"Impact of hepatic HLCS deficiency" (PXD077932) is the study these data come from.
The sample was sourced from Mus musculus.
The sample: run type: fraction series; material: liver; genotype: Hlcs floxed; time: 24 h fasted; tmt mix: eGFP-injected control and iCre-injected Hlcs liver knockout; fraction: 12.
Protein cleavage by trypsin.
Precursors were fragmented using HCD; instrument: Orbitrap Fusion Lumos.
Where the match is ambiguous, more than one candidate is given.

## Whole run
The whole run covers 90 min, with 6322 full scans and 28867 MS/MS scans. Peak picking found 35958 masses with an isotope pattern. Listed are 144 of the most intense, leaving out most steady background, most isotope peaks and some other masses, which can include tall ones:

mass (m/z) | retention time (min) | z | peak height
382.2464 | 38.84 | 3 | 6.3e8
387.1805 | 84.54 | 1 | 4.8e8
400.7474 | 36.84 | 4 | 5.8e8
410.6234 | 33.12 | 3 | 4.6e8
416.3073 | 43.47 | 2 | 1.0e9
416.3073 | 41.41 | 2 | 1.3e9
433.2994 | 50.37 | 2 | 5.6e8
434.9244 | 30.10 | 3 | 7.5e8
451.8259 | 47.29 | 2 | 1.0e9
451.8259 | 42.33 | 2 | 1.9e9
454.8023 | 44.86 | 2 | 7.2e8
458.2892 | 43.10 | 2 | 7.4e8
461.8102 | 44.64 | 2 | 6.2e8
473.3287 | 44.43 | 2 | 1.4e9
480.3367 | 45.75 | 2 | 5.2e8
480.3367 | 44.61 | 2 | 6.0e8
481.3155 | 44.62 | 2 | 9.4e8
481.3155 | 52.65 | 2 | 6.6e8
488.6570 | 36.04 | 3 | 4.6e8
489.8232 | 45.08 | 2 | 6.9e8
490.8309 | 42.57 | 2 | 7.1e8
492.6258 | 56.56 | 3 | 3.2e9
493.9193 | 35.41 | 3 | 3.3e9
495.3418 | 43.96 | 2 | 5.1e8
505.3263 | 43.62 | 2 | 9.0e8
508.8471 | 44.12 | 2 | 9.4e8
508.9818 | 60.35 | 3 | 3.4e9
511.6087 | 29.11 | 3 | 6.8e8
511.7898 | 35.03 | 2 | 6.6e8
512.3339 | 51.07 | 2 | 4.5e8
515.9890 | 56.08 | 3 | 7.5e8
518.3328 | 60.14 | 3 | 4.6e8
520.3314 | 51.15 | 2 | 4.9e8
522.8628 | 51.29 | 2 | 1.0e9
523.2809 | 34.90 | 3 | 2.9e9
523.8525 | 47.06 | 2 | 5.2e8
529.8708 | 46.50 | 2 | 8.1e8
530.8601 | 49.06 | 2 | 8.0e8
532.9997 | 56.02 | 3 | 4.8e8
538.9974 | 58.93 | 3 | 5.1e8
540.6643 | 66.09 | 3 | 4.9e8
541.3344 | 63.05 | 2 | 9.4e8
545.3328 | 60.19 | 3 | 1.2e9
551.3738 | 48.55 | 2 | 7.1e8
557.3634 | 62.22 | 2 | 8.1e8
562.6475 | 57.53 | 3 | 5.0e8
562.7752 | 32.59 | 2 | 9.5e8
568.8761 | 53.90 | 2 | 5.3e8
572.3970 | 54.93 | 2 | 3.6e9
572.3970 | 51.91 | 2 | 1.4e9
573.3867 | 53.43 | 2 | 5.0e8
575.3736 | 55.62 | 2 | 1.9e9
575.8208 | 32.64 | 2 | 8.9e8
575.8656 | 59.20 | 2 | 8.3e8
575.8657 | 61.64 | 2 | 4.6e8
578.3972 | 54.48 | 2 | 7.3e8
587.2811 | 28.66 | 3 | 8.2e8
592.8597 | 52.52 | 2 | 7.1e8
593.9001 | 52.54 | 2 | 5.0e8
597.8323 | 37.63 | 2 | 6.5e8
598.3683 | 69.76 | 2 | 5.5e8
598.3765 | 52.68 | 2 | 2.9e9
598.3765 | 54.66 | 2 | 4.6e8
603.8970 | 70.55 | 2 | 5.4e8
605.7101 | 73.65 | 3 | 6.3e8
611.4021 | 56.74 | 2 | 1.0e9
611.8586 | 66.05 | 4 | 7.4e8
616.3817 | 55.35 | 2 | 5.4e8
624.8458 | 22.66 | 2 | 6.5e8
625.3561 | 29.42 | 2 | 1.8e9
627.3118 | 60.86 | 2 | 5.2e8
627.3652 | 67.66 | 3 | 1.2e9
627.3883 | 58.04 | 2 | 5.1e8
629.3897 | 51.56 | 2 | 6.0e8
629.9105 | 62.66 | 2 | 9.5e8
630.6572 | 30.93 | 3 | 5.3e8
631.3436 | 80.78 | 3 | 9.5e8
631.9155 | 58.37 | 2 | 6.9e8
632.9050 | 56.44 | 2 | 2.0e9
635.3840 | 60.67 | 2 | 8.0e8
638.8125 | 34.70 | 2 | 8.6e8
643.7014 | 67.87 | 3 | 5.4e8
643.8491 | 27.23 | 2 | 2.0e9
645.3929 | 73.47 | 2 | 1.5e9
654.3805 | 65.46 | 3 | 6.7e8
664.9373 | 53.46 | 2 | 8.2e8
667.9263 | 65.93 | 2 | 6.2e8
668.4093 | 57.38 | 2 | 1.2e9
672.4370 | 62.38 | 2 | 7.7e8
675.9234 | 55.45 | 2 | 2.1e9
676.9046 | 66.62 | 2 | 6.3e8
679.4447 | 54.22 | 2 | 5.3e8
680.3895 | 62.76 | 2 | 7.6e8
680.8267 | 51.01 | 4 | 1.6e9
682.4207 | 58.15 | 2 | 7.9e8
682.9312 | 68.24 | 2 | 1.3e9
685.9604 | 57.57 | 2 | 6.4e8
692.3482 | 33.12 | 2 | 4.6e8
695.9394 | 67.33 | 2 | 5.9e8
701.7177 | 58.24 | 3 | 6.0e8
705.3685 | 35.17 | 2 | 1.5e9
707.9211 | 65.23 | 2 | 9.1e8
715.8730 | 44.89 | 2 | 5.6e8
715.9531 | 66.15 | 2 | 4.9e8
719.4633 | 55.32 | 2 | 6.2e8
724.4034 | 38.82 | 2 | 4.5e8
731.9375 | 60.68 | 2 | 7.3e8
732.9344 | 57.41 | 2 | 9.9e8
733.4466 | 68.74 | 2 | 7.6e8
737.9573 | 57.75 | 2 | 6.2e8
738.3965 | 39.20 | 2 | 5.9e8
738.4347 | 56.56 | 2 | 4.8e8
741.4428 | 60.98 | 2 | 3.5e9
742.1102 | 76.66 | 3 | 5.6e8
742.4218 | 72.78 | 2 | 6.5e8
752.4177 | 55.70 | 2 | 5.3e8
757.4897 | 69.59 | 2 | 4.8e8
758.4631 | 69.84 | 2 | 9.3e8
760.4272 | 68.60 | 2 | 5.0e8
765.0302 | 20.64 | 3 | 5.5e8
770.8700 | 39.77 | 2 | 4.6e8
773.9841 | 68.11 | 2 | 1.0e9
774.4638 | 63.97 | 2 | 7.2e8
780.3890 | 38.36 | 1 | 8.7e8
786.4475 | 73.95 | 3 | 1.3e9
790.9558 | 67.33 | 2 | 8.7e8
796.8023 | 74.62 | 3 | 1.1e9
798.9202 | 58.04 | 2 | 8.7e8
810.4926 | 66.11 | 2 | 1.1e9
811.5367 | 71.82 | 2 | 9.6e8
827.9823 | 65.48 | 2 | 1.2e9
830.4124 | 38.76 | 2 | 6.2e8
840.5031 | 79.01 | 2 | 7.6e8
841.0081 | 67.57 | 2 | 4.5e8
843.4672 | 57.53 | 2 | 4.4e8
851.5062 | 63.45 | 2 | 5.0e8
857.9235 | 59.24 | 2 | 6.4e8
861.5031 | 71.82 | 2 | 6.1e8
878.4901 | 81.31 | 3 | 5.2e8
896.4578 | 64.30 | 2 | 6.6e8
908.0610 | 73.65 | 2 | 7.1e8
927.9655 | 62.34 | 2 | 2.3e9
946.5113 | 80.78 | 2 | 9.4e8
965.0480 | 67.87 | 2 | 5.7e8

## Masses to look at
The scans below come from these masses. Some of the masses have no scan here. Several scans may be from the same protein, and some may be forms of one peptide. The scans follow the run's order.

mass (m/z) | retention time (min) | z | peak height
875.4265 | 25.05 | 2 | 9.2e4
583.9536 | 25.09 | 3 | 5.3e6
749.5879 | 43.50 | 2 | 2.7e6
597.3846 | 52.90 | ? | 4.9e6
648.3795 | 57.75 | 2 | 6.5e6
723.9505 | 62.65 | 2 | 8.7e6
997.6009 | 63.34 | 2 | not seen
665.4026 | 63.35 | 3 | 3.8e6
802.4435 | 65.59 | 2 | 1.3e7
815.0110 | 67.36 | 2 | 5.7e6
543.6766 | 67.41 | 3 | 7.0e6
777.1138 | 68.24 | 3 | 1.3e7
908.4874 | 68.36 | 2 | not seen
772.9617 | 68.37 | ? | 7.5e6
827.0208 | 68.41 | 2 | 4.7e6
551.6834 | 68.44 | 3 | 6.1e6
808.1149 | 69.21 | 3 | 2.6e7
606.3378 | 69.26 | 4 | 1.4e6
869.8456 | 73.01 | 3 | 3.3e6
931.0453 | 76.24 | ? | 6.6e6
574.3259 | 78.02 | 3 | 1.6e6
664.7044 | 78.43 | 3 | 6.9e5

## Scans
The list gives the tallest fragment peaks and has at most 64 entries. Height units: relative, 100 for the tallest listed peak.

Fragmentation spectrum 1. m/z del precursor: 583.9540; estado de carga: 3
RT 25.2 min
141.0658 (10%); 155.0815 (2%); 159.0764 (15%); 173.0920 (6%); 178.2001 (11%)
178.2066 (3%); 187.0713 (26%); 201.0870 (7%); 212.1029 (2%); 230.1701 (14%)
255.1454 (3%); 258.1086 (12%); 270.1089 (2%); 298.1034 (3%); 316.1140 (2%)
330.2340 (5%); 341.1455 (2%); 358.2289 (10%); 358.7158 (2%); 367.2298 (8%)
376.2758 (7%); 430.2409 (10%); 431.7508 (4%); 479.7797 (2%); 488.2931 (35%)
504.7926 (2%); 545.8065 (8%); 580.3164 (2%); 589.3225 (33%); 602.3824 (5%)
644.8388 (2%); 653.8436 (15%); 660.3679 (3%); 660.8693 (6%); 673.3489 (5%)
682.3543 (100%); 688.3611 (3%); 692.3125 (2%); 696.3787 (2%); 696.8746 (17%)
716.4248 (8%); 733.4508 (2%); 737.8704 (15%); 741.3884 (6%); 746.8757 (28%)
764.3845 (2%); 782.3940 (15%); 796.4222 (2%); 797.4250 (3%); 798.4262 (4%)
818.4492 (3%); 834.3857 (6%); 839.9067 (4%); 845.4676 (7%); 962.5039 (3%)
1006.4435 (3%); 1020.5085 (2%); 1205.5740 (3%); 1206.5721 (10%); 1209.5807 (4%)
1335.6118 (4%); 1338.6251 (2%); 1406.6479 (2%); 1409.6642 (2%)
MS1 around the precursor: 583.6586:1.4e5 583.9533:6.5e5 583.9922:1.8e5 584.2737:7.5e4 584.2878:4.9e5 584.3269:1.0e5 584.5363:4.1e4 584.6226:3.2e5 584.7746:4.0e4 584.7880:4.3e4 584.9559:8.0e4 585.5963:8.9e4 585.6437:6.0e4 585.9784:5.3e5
Peptide: ADAEGESDLENSRK[TMT6plex] (confidence 99%)
Source protein: Talin-1 (Tln1, P26039)
Peak annotations: 159.0764: a2, 173.0920: internal AE-28, 187.0713: b2, 201.0870: internal AE, 230.1701: whole tag, 258.1086: b3, 298.1034: internal DAE-18, 316.1140: internal DAE, 358.7158: y4-17(2+), 367.2298: y4(2+), 376.2758: y1, 431.7508: y5(2+), 479.7797: y6-17(2+), 488.2931: y6(2+), 545.8065: y7(2+), 580.3164: y8-18(2+), 589.3225: y8(2+), 602.3824: y3-17, 644.8388: y9-18(2+), 653.8436: y9(2+), 673.3489: y10-18(2+), 682.3543: y10(2+), 716.4248: y4-17, 733.4508: y4, 737.8704: y11-18(2+), 746.8757: y11(2+), 782.3940: y12(2+), 839.9067: y13(2+), 845.4676: y5-17

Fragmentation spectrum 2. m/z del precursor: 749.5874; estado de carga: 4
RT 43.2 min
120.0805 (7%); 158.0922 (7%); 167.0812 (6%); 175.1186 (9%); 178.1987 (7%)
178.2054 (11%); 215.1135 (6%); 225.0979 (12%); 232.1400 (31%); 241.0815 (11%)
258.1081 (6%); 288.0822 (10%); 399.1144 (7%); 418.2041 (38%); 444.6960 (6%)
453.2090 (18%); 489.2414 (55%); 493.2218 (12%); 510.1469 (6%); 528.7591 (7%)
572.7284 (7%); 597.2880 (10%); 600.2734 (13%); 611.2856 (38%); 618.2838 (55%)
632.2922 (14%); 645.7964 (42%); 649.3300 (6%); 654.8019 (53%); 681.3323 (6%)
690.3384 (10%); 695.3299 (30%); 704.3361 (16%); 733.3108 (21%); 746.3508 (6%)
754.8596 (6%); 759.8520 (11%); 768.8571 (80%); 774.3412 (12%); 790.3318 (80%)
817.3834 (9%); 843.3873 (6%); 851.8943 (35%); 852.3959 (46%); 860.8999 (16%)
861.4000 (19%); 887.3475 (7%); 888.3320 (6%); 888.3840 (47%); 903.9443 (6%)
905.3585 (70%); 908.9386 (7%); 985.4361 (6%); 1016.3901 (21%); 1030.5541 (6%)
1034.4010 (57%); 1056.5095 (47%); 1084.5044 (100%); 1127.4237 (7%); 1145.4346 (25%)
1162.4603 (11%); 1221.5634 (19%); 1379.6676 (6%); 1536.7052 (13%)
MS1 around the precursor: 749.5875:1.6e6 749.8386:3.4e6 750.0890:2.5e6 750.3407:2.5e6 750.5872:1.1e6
Peptide: [TMT6plex]-HTC[Carbamidomethyl]EQ[Deamidated]GDGVGPYGWEFHDGRTFGR (confidence 45%) or [TMT6plex]-HTC[Carbamidomethyl]EQGDGVGPYGWEFHDGRTFGR at M+1 (confidence 10%)
The 1 Da shift has two readings: isotope or deamidation.
Source protein: Mannosyl-oligosaccharide glucosidase (Mogs, Q80UM7), if the peptide is right
Peak annotations for the first candidate: 120.0805: imm(F), 158.0922: y1-17, 175.1186: y1, 215.1135: y2-17, 232.1400: y2, 611.2856: y10(2+), 695.3299: y11-18(2+), 704.3361: y11(2+), 1221.5634: y10

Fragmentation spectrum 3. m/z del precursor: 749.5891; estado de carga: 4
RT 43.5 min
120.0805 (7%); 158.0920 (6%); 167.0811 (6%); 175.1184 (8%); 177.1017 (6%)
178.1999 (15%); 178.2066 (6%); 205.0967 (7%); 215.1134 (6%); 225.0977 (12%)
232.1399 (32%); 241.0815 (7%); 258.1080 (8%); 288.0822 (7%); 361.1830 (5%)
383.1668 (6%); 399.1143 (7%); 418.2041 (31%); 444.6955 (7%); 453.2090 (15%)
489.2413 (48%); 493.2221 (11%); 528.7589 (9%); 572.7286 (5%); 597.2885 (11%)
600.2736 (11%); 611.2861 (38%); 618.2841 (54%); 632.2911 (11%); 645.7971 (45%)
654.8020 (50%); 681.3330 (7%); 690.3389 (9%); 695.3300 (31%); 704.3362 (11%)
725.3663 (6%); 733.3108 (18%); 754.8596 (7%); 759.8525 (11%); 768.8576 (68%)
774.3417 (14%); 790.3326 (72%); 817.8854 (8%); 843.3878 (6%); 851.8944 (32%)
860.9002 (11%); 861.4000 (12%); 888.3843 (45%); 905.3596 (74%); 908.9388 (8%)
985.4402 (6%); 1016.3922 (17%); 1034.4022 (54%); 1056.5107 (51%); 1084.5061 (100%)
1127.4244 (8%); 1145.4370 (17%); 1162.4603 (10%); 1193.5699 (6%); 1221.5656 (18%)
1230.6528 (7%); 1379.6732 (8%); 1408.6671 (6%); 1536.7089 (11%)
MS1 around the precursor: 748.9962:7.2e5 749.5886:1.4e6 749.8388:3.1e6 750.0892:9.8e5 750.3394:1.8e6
Peptide: [TMT6plex]-HTC[Carbamidomethyl]EQ[Deamidated]GDGVGPYGWEFHDGRTFGR (confidence 50%)
Source protein: Mannosyl-oligosaccharide glucosidase (Mogs, Q80UM7), if the peptide is right
Peak annotations: 120.0805: imm(F), 158.0920: y1-17, 175.1184: y1, 215.1134: y2-17, 232.1399: y2, 611.2861: y10(2+), 695.3300: y11-18(2+), 704.3362: y11(2+), 1221.5656: y10

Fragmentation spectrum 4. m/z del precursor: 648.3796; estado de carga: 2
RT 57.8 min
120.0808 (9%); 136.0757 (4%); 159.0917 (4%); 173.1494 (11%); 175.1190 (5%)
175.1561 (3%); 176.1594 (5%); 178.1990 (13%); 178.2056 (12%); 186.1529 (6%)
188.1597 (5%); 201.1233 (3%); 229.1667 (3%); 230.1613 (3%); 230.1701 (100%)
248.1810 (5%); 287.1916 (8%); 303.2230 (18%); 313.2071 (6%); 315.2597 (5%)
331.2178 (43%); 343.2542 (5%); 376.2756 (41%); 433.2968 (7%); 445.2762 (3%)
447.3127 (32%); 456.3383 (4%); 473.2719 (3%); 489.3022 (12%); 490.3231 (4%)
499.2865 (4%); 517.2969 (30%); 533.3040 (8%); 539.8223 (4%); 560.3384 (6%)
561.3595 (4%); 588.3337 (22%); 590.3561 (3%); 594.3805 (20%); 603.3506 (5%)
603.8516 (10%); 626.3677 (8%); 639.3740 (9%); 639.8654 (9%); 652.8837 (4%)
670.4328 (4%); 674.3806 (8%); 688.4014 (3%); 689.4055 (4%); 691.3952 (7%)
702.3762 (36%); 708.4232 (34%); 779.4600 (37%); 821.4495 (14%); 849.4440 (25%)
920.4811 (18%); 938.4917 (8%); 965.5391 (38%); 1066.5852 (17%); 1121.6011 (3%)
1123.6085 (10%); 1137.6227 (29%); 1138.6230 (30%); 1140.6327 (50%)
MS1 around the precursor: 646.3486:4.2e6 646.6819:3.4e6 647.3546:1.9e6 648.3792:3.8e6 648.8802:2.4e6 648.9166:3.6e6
Peptide: [TMT6plex]-TWANFAK[TMT6plex] (confidence 99%)
Source protein: Cholinesterase (Bche, Q03311)
Peak annotations: 120.0808: imm(F), 159.0917: imm(W), 230.1701: whole tag, 303.2230: a1, 331.2178: b1, 376.2756: y1, 447.3127: y2, 489.3022: a2, 499.2865: b2-18, 517.2969: b2, 560.3384: a3, 588.3337: b3, 594.3805: y3, 639.3740: p-18(2+), 639.8654: p-17(2+), 674.3806: a4, 691.3952: y4-17, 702.3762: b4, 708.4232: y4, 779.4600: y5, 821.4495: a5, 849.4440: b5, 920.4811: b6, 965.5391: y6

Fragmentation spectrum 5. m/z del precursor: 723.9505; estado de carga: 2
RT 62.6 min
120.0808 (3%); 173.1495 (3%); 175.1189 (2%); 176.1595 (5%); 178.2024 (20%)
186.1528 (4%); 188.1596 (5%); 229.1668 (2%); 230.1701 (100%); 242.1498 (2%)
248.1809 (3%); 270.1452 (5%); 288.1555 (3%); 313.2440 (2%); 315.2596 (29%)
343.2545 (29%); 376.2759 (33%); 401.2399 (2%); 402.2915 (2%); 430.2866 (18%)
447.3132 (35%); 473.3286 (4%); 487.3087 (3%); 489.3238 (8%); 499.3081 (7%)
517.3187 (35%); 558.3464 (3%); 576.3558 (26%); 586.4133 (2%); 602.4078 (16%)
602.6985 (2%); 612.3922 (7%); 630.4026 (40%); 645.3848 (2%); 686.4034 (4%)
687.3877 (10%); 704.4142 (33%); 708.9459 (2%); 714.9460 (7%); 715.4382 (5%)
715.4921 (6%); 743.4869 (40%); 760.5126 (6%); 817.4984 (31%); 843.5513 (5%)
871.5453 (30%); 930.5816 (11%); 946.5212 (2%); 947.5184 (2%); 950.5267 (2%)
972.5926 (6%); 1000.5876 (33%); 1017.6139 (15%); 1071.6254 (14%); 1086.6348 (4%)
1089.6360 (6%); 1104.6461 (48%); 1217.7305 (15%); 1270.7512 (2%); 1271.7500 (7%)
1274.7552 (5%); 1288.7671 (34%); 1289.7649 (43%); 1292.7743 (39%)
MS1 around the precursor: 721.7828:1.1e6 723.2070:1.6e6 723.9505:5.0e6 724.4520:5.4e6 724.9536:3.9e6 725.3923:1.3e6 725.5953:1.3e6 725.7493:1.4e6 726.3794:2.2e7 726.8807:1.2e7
Peptide: [TMT6plex]-ISSLLQEAK[TMT6plex] (confidence 99%)
Source protein: Formimidoyltransferase-cyclodeaminase (Ftcd, Q91XD4)
Peak annotations: 230.1701: whole tag, 242.1498: internal LQ, 270.1452: internal SSL-18, 288.1555: internal SSL, 315.2596: a1, 343.2545: b1, 376.2759: y1, 401.2399: internal SSLL, 402.2915: a2, 430.2866: b2, 447.3132: y2, 489.3238: a3, 499.3081: b3-18, 517.3187: b3, 558.3464: y3-18, 576.3558: y3, 602.4078: a4, 612.3922: b4-18, 630.4026: b4, 686.4034: y4-18, 687.3877: y4-17, 704.4142: y4, 714.9460: p-18(2+), 715.4382: p-17(2+), 715.4921: a5, 743.4869: b5, 817.4984: y5, 843.5513: a6, 871.5453: b6, 930.5816: y6, 972.5926: a7, 1000.5876: b7, 1017.6139: y7, 1071.6254: b8, 1086.6348: y8-18, 1104.6461: y8

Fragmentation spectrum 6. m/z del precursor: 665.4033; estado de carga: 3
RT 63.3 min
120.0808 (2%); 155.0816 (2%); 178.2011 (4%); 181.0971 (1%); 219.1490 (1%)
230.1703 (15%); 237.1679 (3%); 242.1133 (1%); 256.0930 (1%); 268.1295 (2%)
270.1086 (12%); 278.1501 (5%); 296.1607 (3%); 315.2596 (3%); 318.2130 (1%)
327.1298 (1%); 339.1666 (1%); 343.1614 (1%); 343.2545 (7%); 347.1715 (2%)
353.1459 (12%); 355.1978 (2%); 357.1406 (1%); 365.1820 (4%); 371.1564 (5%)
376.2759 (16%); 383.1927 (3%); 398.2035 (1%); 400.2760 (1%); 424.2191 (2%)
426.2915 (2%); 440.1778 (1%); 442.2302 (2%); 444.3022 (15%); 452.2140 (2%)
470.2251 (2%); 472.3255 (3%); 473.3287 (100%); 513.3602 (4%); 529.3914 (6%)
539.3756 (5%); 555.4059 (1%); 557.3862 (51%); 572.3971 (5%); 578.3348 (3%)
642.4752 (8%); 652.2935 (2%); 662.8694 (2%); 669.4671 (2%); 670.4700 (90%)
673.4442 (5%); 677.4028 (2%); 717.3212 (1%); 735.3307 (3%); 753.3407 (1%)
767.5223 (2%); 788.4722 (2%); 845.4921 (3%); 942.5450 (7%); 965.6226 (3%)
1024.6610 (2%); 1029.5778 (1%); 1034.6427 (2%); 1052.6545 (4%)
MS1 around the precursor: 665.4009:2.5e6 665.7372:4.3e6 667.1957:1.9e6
Peptide: [TMT6plex]-LTLLPPTSPGDTVPK[TMT6plex] (confidence 99%)
Source protein: Mannosyl-oligosaccharide glucosidase (Mogs, Q80UM7)
Peak annotations: 155.0816: internal PG, 230.1703: whole tag, 237.1679: y2(2+), 242.1133: internal SPG, 270.1086: internal PGD, 278.1501: internal PPT-18, 296.1607: internal PPT, 315.2596: a1, 343.1614: internal TSPG, 343.2545: b1, 357.1406: internal SPGD, 371.1564: internal PGDT, 376.2759: y1, 383.1927: internal PPTS, 426.2915: b2-18, 444.3022: b2, 470.2251: internal PGDTV, 473.3287: y2, 529.3914: a3, 539.3756: b3-18, 557.3862: b3, 572.3971: y3, 642.4752: a4, 662.8694: y11(2+), 670.4700: b4, 673.4442: y4, 767.5223: b5, 788.4722: y5, 845.4921: y6, 942.5450: y7, 965.6226: b7, 1024.6610: a8, 1029.5778: y8, 1034.6427: b8-18, 1052.6545: b8

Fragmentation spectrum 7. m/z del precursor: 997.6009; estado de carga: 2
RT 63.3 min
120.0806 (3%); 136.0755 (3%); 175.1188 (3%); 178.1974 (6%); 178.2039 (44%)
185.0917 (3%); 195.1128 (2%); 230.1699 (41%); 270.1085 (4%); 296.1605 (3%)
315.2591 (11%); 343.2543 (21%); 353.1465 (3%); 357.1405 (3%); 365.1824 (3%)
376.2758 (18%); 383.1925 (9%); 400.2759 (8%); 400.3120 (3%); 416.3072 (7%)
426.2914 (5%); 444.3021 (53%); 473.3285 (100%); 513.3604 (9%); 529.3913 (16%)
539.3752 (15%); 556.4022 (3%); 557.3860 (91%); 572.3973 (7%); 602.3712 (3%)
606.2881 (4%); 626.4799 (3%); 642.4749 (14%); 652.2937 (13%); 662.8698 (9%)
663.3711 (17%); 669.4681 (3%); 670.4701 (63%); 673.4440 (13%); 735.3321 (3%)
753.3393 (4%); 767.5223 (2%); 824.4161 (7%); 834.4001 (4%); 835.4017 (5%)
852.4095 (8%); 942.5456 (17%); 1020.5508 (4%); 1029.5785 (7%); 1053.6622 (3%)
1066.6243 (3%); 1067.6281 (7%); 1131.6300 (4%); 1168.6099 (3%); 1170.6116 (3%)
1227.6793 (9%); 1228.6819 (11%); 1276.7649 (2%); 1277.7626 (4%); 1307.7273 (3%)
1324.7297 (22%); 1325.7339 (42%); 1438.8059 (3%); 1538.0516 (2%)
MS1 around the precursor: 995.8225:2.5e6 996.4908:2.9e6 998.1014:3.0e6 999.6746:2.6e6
The same neutral mass as scan 6, in a different charge state and at about the same time. Recurring here: scan 6's b5, y1, y2, y3, y4, y7, y8 and y11(2+).
Peptide: [TMT6plex]-LTLLPPTSPGDTVPK[TMT6plex] (confidence 99%)
Source protein: Mannosyl-oligosaccharide glucosidase (Mogs, Q80UM7)
Peak annotations: 185.0917: internal SP, 195.1128: internal PP, 230.1699: whole tag, 270.1085: internal PGD, 296.1605: internal PPT, 315.2591: a1, 343.2543: b1, 357.1405: internal SPGD, 376.2758: y1, 383.1925: internal PPTS, 416.3072: a2, 426.2914: b2-18, 444.3021: b2, 473.3285: y2, 529.3913: a3, 539.3752: b3-18, 557.3860: b3, 572.3973: y3, 642.4749: a4, 662.8698: y11(2+), 670.4701: b4, 673.4440: y4, 767.5223: b5, 942.5456: y7, 1029.5785: y8, 1227.6793: y10, 1228.6819: y10 13C, 1324.7297: y11

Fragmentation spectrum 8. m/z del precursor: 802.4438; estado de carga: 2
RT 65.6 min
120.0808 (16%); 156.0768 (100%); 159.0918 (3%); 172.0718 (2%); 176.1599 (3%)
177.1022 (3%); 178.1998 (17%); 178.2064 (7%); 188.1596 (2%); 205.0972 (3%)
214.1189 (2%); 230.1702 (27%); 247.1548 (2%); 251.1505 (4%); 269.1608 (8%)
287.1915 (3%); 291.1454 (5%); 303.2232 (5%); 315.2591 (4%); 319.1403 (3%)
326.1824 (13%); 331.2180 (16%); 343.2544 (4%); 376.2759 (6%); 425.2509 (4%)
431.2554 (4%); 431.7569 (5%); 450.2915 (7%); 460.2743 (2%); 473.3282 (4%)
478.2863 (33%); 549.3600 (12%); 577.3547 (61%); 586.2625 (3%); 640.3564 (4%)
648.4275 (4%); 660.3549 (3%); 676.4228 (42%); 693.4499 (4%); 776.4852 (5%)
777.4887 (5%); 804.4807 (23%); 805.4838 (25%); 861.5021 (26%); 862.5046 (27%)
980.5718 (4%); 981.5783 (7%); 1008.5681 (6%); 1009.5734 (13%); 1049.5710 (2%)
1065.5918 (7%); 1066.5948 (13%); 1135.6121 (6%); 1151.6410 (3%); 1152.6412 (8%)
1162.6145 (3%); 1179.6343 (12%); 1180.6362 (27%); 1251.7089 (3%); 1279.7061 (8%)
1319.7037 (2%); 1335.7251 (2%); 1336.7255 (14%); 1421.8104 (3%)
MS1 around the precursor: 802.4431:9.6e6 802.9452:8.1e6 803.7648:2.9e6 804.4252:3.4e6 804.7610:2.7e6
Peptide: none found

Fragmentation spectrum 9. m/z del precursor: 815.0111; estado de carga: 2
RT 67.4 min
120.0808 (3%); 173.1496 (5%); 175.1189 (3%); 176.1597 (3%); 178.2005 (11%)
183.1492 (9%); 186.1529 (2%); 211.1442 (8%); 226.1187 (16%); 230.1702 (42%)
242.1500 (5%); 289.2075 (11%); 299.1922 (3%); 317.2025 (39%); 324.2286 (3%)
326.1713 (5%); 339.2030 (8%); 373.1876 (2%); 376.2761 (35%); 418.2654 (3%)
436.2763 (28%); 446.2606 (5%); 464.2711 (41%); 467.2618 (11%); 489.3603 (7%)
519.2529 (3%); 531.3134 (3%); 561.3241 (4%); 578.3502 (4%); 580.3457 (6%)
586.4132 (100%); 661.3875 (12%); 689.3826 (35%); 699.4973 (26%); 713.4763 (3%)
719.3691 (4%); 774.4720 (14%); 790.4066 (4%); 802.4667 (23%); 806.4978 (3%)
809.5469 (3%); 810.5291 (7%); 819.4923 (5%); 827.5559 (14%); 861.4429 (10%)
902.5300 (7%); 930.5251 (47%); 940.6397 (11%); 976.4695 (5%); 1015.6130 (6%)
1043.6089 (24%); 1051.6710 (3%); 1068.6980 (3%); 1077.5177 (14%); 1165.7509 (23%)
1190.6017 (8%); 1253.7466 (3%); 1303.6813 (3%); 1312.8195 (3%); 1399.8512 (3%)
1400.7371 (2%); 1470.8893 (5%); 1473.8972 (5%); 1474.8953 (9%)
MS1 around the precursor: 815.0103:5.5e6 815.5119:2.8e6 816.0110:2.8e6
Peptide: [TMT6plex]-SFPQIQLPLK[TMT6plex] (confidence 99%)
Source protein: Alanine aminotransferase 1 (Gpt, Q8QZR5)
Peak annotations: 120.0808: imm(F), 183.1492: internal LP-28, 211.1442: internal LP, 226.1187: internal PQ, 230.1702: whole tag, 242.1500: internal QI, 289.2075: a1, 317.2025: b1, 324.2286: internal LPL, 339.2030: internal PQI, 373.1876: internal FPQ, 376.2761: y1, 436.2763: a2, 446.2606: b2-18, 464.2711: b2, 467.2618: internal PQIQ, 489.3603: y2, 561.3241: b3, 580.3457: internal PQIQL, 586.4132: y3, 661.3875: a4, 689.3826: b4, 699.4973: y4, 774.4720: a5, 802.4667: b5, 806.4978: p-17(2+), 810.5291: y5-17, 827.5559: y5, 902.5300: a6, 930.5251: b6, 940.6397: y6, 1015.6130: a7, 1043.6089: b7, 1051.6710: y7-17, 1068.6980: y7, 1165.7509: y8, 1253.7466: b9, 1312.8195: y9

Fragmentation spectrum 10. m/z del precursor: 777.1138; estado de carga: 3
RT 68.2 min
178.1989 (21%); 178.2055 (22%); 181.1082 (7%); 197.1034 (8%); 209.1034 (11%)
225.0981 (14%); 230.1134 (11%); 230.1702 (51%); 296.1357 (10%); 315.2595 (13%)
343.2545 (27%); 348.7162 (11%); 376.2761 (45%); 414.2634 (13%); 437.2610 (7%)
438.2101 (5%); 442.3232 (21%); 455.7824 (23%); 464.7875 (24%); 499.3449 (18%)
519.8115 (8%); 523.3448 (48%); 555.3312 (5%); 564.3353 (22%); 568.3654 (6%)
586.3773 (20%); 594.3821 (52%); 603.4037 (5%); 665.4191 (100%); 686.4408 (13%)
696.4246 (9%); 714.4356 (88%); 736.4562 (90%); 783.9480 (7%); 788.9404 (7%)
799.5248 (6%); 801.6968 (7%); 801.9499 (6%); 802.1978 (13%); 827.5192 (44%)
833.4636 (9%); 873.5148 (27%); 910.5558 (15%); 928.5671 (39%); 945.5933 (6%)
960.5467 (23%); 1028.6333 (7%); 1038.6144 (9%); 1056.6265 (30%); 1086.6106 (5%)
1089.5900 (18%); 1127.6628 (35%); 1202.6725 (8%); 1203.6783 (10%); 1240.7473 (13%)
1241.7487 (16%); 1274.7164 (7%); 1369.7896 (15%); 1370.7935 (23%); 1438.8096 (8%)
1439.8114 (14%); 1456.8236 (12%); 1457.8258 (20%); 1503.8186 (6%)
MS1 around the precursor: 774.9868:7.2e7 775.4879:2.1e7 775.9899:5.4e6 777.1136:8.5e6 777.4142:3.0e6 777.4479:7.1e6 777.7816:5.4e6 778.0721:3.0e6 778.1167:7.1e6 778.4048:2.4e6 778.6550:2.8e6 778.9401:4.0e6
Peptide: [TMT6plex]-LVGSQLTQALESHAAAFK[TMT6plex] (confidence 99%)
Source protein: Mannosyl-oligosaccharide glucosidase (Mogs, Q80UM7)
Peak annotations: 181.1082: internal HA-28, 197.1034: internal SH-28, 209.1034: internal HA, 225.0981: internal SH, 230.1134: internal TQ, 230.1702: whole tag, 296.1357: internal SHA, 315.2595: a1, 343.2545: b1, 376.2761: y1, 437.2610: y6(2+), 442.3232: b2, 499.3449: b3, 523.3448: y2, 568.3654: b4-18, 586.3773: b4, 594.3821: y3, 665.4191: y4, 686.4408: a5, 696.4246: b5-18, 714.4356: b5, 736.4562: y5, 799.5248: a6, 827.5192: b6, 873.5148: y6, 910.5558: b7-18, 928.5671: b7, 960.5467: y7, 1028.6333: a8, 1038.6144: b8-18, 1056.6265: b8, 1089.5900: y8, 1127.6628: b9, 1202.6725: y9, 1203.6783: y9 13C, 1240.7473: b10, 1241.7487: b10 13C, 1369.7896: b11, 1370.7935: b11 13C, 1438.8096: b12-18, 1439.8114: b12-18 13C, 1456.8236: b12, 1457.8258: b12 13C

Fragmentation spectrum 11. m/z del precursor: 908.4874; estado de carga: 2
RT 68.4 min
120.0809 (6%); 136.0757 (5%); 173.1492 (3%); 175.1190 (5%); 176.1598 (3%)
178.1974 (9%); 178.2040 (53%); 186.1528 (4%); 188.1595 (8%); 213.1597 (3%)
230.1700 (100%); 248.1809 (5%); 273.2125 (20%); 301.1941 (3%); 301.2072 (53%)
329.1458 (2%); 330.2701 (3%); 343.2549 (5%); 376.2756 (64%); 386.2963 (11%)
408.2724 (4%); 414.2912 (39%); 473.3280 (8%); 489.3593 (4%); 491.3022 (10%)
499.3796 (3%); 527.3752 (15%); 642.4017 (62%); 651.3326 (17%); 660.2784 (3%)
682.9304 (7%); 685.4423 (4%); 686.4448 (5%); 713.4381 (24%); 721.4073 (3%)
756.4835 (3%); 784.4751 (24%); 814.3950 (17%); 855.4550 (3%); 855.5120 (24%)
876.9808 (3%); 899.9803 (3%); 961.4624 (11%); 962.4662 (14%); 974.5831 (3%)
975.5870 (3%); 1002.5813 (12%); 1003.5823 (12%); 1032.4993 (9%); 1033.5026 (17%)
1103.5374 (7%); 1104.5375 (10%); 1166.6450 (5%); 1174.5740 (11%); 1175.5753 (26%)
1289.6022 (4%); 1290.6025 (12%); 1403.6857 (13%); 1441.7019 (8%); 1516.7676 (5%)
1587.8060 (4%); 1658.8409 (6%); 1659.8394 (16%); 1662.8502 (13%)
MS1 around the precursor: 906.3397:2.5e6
Peptide: [TMT6plex]-ALLDAAAFYC[Carbamidomethyl]DK[TMT6plex] (confidence 99%)
Source protein: Formimidoyltransferase-cyclodeaminase (Ftcd, Q91XD4)
Peak annotations: 120.0809: imm(F), 136.0757: imm(Y), 230.1700: whole tag, 273.2125: a1, 301.2072: b1, 329.1458: internal DAAA, 376.2756: y1, 386.2963: a2, 414.2912: b2, 491.3022: y2, 499.3796: a3, 527.3752: b3, 642.4017: b4, 651.3326: y3, 685.4423: a5, 713.4381: b5, 756.4835: a6, 784.4751: b6, 814.3950: y4, 855.5120: b7, 899.9803: p-17(2+), 961.4624: y5, 962.4662: y5 13C, 974.5831: a8, 975.5870: a8 13C, 1002.5813: b8, 1003.5823: b8 13C, 1032.4993: y6, 1103.5374: y7, 1174.5740: y8, 1289.6022: y9

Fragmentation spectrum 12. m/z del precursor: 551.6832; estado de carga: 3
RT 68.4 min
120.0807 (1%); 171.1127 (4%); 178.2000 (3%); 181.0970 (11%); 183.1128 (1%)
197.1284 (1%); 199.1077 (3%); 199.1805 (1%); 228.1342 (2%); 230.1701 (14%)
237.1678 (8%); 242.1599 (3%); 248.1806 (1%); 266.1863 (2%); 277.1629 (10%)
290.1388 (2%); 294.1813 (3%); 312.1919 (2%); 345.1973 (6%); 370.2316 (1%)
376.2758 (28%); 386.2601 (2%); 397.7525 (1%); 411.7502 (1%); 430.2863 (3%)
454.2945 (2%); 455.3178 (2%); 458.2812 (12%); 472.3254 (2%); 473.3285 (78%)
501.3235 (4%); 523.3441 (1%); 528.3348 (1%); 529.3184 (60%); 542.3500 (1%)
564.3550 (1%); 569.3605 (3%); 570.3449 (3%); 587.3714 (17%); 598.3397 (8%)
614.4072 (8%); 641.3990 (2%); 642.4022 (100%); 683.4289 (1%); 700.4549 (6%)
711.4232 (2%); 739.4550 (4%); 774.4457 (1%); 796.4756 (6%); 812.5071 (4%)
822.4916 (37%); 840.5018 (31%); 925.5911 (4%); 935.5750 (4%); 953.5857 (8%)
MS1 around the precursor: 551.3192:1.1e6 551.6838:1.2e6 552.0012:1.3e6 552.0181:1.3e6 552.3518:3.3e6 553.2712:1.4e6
Peptide: [TMT6plex]-DLALPTLLNPK[TMT6plex] (confidence 99%)
Source protein: Mannosyl-oligosaccharide glucosidase (Mogs, Q80UM7)
Peak annotations: 171.1127: internal PT-28, 181.0970: internal PT-18, 199.1077: internal PT, 228.1342: internal LN, 230.1701: whole tag, 237.1678: y2(2+), 294.1813: internal LPT-18, 312.1919: internal LPT, 345.1973: b1, 376.2758: y1, 430.2863: a2, 455.3178: y2-18, 458.2812: b2, 473.3285: y2, 501.3235: a3, 529.3184: b3, 569.3605: y3-18, 570.3449: y3-17, 587.3714: y3, 614.4072: a4, 642.4022: b4, 683.4289: y4-17, 700.4549: y4, 739.4550: b5, 812.5071: a6, 822.4916: b6-18, 840.5018: b6, 925.5911: a7, 935.5750: b7-18, 953.5857: b7

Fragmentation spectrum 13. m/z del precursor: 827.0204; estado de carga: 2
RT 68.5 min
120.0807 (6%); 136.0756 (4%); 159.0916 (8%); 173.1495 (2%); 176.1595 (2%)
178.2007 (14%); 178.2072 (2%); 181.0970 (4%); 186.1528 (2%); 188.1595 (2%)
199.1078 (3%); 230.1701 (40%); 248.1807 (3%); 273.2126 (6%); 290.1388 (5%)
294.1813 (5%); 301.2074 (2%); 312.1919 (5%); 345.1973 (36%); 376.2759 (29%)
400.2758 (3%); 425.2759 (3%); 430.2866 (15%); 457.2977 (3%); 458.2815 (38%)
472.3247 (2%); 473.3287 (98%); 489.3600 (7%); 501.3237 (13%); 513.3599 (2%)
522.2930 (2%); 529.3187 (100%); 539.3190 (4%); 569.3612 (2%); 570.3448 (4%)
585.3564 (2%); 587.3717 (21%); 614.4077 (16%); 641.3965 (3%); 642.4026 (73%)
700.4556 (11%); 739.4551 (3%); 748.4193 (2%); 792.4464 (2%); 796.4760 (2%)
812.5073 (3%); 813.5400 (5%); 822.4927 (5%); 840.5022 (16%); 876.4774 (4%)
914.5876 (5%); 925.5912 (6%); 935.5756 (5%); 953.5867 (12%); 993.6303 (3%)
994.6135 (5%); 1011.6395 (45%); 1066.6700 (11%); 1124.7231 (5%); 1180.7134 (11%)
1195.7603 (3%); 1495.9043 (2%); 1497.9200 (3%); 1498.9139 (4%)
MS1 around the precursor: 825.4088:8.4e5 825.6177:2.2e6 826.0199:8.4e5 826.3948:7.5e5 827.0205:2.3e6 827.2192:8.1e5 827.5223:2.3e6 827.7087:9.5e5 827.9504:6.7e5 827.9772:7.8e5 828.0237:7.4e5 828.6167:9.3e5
Same neutral mass as scan 12, at another charge and at about the same time. Recurring here: scan 12's b4, b5, b6, b7, y1, y2, y3 and y4.
Peptide: [TMT6plex]-DLALPTLLNPK[TMT6plex] (confidence 99%)
Source protein: Mannosyl-oligosaccharide glucosidase (Mogs, Q80UM7)
Peak annotations: 181.0970: internal PT-18, 199.1078: internal PT, 230.1701: whole tag, 294.1813: internal LPT-18, 312.1919: internal LPT, 345.1973: b1, 376.2759: y1, 425.2759: internal LPTL, 430.2866: a2, 458.2815: b2, 473.3287: y2, 501.3237: a3, 529.3187: b3, 539.3190: internal PTLLN, 569.3612: y3-18, 570.3448: y3-17, 587.3717: y3, 614.4077: a4, 642.4026: b4, 700.4556: y4, 739.4551: b5, 812.5073: a6, 813.5400: y5, 822.4927: b6-18, 840.5022: b6, 914.5876: y6, 925.5912: a7, 935.5756: b7-18, 953.5867: b7, 993.6303: y7-18, 994.6135: y7-17, 1011.6395: y7, 1066.6700: b8, 1124.7231: y8, 1180.7134: b9, 1195.7603: y9

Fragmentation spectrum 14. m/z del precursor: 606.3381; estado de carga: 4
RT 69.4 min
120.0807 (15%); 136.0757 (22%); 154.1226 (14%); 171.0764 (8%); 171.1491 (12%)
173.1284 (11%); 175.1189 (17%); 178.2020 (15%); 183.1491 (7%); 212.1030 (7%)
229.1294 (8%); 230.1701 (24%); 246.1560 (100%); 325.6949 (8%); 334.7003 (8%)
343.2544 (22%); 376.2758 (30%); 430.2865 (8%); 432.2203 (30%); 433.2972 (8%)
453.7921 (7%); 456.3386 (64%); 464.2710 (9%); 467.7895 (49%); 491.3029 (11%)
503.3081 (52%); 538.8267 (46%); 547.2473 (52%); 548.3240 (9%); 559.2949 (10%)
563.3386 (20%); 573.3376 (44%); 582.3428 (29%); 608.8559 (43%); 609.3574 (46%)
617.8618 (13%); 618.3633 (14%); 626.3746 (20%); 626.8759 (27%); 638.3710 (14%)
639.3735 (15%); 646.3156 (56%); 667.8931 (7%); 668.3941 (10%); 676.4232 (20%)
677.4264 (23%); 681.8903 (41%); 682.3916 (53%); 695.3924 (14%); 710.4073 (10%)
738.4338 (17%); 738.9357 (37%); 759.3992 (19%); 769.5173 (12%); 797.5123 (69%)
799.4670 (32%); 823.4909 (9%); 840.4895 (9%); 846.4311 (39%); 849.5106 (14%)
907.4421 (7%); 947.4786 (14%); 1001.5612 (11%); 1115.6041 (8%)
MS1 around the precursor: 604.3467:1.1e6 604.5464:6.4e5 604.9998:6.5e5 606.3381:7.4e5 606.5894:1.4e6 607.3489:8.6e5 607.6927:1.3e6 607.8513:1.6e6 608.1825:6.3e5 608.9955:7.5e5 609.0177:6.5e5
Peptide: [TMT6plex]-LIPPFHAASAQLTSLVDADAR (confidence 99%)
Source protein: Formimidoyltransferase-cyclodeaminase (Ftcd, Q91XD4)
Peak annotations: 120.0807: imm(F), 175.1189: y1, 229.1294: y2-17, 230.1701: whole tag, 246.1560: y2, 343.2544: b1, 432.2203: y4, 456.3386: b2, 467.7895: b6(2+), 503.3081: b7(2+), 538.8267: b8(2+), 547.2473: y5, 573.3376: b9-18(2+), 582.3428: b9(2+), 608.8559: b10-18(2+), 609.3574: b10-18(2+) 13C, 617.8618: b10(2+), 618.3633: b10(2+) 13C, 646.3156: y6, 681.8903: b11(2+), 682.3916: b11(2+) 13C, 738.4338: b12(2+), 759.3992: y7, 769.5173: a5, 797.5123: b5, 846.4311: y8, 947.4786: y9, 1115.6041: b20-18(2+)

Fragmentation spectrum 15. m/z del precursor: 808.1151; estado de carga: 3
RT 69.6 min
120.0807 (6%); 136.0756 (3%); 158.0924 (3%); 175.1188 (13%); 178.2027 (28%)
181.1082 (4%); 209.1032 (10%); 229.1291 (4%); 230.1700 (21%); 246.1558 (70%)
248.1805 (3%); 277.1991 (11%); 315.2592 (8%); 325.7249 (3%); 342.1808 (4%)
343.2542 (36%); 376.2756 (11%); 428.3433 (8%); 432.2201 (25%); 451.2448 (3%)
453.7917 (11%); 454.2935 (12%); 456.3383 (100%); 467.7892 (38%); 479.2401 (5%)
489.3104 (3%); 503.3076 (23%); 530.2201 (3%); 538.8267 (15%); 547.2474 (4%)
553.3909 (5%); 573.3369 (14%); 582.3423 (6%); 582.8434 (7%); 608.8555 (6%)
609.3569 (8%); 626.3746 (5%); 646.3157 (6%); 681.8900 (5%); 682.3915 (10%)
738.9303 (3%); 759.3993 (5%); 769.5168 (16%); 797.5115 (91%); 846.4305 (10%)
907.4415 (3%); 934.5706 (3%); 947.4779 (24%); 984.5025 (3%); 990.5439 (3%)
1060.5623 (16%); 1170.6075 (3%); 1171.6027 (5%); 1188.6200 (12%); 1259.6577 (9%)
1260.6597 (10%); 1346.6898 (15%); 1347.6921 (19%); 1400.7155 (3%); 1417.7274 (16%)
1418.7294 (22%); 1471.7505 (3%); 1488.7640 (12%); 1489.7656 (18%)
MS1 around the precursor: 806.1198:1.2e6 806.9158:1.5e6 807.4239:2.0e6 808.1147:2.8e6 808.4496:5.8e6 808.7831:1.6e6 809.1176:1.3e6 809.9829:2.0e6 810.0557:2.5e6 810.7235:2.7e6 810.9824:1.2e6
Same neutral mass as scan 14, at another charge and at about the same time. Shared peaks include that scan's y1, y2, y4, y5, y6, y7, y8 and y9.
Peptide: [TMT6plex]-LIPPFHAASAQLTSLVDADAR (confidence 99%)
Source protein: Formimidoyltransferase-cyclodeaminase (Ftcd, Q91XD4)
Peak annotations: 120.0807: imm(F), 158.0924: y1-17, 175.1188: y1, 181.1082: internal HA-28, 209.1032: internal HA, 229.1291: y2-17, 230.1700: whole tag, 246.1558: y2, 315.2592: a1, 342.1808: internal PPF, 343.2542: b1, 428.3433: a2, 432.2201: y4, 456.3383: b2, 467.7892: b6(2+), 479.2401: internal PPFH, 503.3076: b7(2+), 530.2201: y5-17, 538.8267: b8(2+), 547.2474: y5, 553.3909: b3, 573.3369: b9-18(2+), 582.3423: b9(2+), 582.8434: b9(2+) 13C, 608.8555: b10-18(2+), 609.3569: b10-18(2+) 13C, 646.3157: y6, 681.8900: b11(2+), 759.3993: y7, 769.5168: a5, 797.5115: b5, 846.4305: y8, 934.5706: b6, 947.4779: y9, 1060.5623: y10, 1170.6075: y11-18, 1171.6027: y11-17, 1188.6200: y11, 1259.6577: y12, 1260.6597: y12 13C, 1346.6898: y13, 1347.6921: y13 13C, 1417.7274: y14, 1418.7294: y14 13C, 1471.7505: y15-17, 1488.7640: y15, 1489.7656: y15 13C

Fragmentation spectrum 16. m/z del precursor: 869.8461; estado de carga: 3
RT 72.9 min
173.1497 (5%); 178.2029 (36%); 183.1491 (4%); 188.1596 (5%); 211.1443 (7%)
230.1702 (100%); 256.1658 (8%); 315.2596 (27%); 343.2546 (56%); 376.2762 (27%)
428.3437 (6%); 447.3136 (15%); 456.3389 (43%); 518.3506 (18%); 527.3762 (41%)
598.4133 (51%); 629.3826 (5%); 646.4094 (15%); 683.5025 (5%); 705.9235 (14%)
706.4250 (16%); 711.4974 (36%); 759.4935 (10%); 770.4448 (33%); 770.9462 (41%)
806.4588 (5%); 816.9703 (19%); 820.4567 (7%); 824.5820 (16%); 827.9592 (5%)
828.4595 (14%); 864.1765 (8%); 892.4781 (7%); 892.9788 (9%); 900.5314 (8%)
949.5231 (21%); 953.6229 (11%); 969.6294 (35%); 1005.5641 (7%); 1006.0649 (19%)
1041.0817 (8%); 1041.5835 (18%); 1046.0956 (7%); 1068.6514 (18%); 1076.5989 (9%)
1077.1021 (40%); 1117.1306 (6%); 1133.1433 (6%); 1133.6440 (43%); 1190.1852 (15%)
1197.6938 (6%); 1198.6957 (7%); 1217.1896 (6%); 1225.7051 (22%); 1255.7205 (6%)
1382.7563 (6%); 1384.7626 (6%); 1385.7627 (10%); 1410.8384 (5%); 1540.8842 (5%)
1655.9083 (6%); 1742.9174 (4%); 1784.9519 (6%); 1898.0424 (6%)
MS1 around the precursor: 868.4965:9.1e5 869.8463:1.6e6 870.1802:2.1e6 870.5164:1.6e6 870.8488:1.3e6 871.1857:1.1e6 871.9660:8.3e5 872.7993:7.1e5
Peptide: [TMT6plex]-LLAALLEDEGGNGRPLLQAAK[TMT6plex] (confidence 99%)
Source protein: Talin-1 (Tln1, P26039)
Peak annotations: 183.1491: internal PL-28, 211.1443: internal PL, 230.1702: whole tag, 256.1658: internal LAA, 315.2596: a1, 343.2546: b1, 376.2762: y1, 428.3437: a2, 447.3136: y2, 456.3389: b2, 518.3506: y3, 527.3762: b3, 598.4133: b4, 629.3826: y4-17, 646.4094: y4, 683.5025: a5, 705.9235: y12(2+), 706.4250: y12(2+) 13C, 711.4974: b5, 759.4935: y5, 770.4448: y13(2+), 770.9462: y13(2+) 13C, 824.5820: b6, 827.9592: y14(2+), 864.1765: p-17(3+), 892.4781: y15(2+), 892.9788: y15(2+) 13C, 953.6229: b7, 969.6294: y7, 1005.5641: y17(2+), 1041.0817: y18(2+), 1041.5835: y18(2+) 13C, 1068.6514: b8, 1076.5989: y19(2+), 1133.1433: y20(2+), 1197.6938: b9, 1198.6957: b9 13C, 1410.8384: y12

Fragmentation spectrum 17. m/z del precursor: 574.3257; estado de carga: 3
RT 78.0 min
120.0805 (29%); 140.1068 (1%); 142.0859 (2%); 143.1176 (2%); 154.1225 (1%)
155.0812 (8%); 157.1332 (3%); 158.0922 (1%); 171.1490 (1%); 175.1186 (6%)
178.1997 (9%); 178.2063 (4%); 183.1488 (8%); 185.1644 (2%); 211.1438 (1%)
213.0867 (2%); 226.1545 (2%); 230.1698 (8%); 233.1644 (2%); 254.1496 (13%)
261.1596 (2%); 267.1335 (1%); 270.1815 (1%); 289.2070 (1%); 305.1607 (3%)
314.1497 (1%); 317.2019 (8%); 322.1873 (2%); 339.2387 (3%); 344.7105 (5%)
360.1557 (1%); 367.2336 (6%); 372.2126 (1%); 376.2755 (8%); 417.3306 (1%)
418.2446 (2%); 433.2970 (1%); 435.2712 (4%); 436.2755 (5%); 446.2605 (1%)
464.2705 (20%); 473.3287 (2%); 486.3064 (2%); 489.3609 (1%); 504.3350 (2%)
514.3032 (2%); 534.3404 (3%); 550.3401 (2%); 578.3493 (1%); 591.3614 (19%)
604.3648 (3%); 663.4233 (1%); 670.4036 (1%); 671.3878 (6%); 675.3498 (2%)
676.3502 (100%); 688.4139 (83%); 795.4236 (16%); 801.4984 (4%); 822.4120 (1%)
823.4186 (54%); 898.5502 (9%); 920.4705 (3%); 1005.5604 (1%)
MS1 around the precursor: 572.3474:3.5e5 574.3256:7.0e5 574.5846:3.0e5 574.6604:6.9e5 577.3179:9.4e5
Peptide: [TMT6plex]-SFPDFPIPGVLFR (confidence 99%)
Source protein: Adenine phosphoribosyltransferase (Aprt, P08030)
Peak annotations: 120.0805: imm(F), 155.0812: internal PG, 158.0922: y1-17, 175.1186: y1, 183.1488: internal PI-28, 211.1438: internal PI, 213.0867: internal PD, 230.1698: whole tag, 233.1644: internal LF-28, 254.1496: internal PGV, 261.1596: internal LF, 270.1815: internal GVL, 289.2070: a1, 305.1607: y2-17, 317.2019: b1, 322.1873: y2, 344.7105: y6(2+), 360.1557: internal FPD, 367.2336: internal IPGV, 418.2446: y3-17, 435.2712: y3, 436.2755: a2, 446.2605: b2-18, 464.2705: b2, 514.3032: internal PGVLF, 534.3404: y4, 591.3614: y5, 671.3878: y6-17, 676.3502: b4, 688.4139: y6, 795.4236: a5, 801.4984: y7, 823.4186: b5, 898.5502: y8, 920.4705: b6

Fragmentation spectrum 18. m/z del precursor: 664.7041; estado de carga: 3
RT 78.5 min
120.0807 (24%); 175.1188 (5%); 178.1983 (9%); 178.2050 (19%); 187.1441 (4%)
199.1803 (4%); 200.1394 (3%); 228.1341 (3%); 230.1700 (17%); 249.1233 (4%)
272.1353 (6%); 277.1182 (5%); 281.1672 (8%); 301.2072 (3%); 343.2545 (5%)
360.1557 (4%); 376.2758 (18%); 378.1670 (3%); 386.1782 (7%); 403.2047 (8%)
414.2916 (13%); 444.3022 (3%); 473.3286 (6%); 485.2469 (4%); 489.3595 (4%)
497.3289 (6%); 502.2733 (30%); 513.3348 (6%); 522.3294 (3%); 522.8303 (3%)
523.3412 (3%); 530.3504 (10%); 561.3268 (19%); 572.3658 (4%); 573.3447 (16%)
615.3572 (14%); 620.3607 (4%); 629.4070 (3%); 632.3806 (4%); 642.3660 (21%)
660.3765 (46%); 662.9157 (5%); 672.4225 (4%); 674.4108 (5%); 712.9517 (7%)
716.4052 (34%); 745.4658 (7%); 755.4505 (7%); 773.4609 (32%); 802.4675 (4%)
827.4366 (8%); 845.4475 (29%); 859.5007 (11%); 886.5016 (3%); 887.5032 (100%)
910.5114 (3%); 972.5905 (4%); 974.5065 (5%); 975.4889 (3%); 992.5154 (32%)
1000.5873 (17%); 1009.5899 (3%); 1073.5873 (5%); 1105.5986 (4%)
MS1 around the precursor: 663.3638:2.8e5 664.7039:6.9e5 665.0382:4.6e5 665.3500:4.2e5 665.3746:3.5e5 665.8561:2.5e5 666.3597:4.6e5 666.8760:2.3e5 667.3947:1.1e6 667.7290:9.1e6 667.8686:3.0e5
Peptide: [TMT6plex]-LTESLNIFETIVNNR (confidence 99%)
Source protein: Guanine nucleotide-binding protein subunit alpha-13 (Gna13, P27601)
Peak annotations: 120.0807: imm(F), 175.1188: y1, 200.1394: internal LN-28, 228.1341: internal LN, 230.1700: whole tag, 249.1233: internal FE-28, 272.1353: y2-17, 277.1182: internal FE, 343.2545: b1, 360.1557: internal FET-18, 378.1670: internal FET, 386.1782: y3-17, 403.2047: y3, 444.3022: b2, 485.2469: y4-17, 502.2733: y4, 573.3447: b3, 615.3572: y5, 632.3806: a4, 642.3660: b4-18, 660.3765: b4, 716.4052: y6, 745.4658: a5, 755.4505: b5-18, 773.4609: b5, 827.4366: y7-18, 845.4475: y7, 887.5032: b6, 972.5905: a7, 974.5065: y8-18, 975.4889: y8-17, 992.5154: y8, 1000.5873: b7, 1105.5986: y9

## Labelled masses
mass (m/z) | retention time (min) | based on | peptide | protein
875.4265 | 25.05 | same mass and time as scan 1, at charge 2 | ADAEGESDLENSRK[TMT6plex] | Tln1
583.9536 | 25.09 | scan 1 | ADAEGESDLENSRK[TMT6plex] | Tln1
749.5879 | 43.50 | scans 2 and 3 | [TMT6plex]-HTC[Carbamidomethyl]EQ[Deamidated]GDGVGPYGWEFHDGRTFGR (only a guess) | Mogs, if the peptide is right
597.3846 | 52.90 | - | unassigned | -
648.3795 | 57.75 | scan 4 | [TMT6plex]-TWANFAK[TMT6plex] | Bche
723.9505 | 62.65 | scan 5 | [TMT6plex]-ISSLLQEAK[TMT6plex] | Ftcd
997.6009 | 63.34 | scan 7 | [TMT6plex]-LTLLPPTSPGDTVPK[TMT6plex] | Mogs
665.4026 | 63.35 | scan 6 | [TMT6plex]-LTLLPPTSPGDTVPK[TMT6plex] | Mogs
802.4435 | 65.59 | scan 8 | unassigned | -
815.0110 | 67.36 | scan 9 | [TMT6plex]-SFPQIQLPLK[TMT6plex] | Gpt
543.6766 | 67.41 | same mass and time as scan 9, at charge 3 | [TMT6plex]-SFPQIQLPLK[TMT6plex] | Gpt
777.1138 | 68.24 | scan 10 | [TMT6plex]-LVGSQLTQALESHAAAFK[TMT6plex] | Mogs
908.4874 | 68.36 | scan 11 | [TMT6plex]-ALLDAAAFYC[Carbamidomethyl]DK[TMT6plex] | Ftcd
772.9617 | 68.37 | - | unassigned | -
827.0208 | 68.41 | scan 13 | [TMT6plex]-DLALPTLLNPK[TMT6plex] | Mogs
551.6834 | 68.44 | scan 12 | [TMT6plex]-DLALPTLLNPK[TMT6plex] | Mogs
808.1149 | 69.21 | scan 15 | [TMT6plex]-LIPPFHAASAQLTSLVDADAR | Ftcd
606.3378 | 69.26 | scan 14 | [TMT6plex]-LIPPFHAASAQLTSLVDADAR | Ftcd
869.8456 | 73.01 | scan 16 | [TMT6plex]-LLAALLEDEGGNGRPLLQAAK[TMT6plex] | Tln1
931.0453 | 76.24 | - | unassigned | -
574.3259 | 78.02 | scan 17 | [TMT6plex]-SFPDFPIPGVLFR | Aprt
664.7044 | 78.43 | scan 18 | [TMT6plex]-LTESLNIFETIVNNR | Gna13

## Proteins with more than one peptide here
- Scans 1 and 16: 2 peptides of Talin-1 (Tln1, P26039). These scans cover residues 593-613 and 842-855 of its 2541 residues.
- Scans 5, 11, 14 and 15: 3 peptides of Formimidoyltransferase-cyclodeaminase (Ftcd, Q91XD4). These scans cover residues 277-288, 394-414 and 518-526 of its 541 residues.
- Scans 6, 7, 10, 12 and 13: 3 peptides of Mannosyl-oligosaccharide glucosidase (Mogs, Q80UM7). These scans cover residues 241-255, 349-366 and 563-573 of its 834 residues. Scans 2 and 3 may belong here too.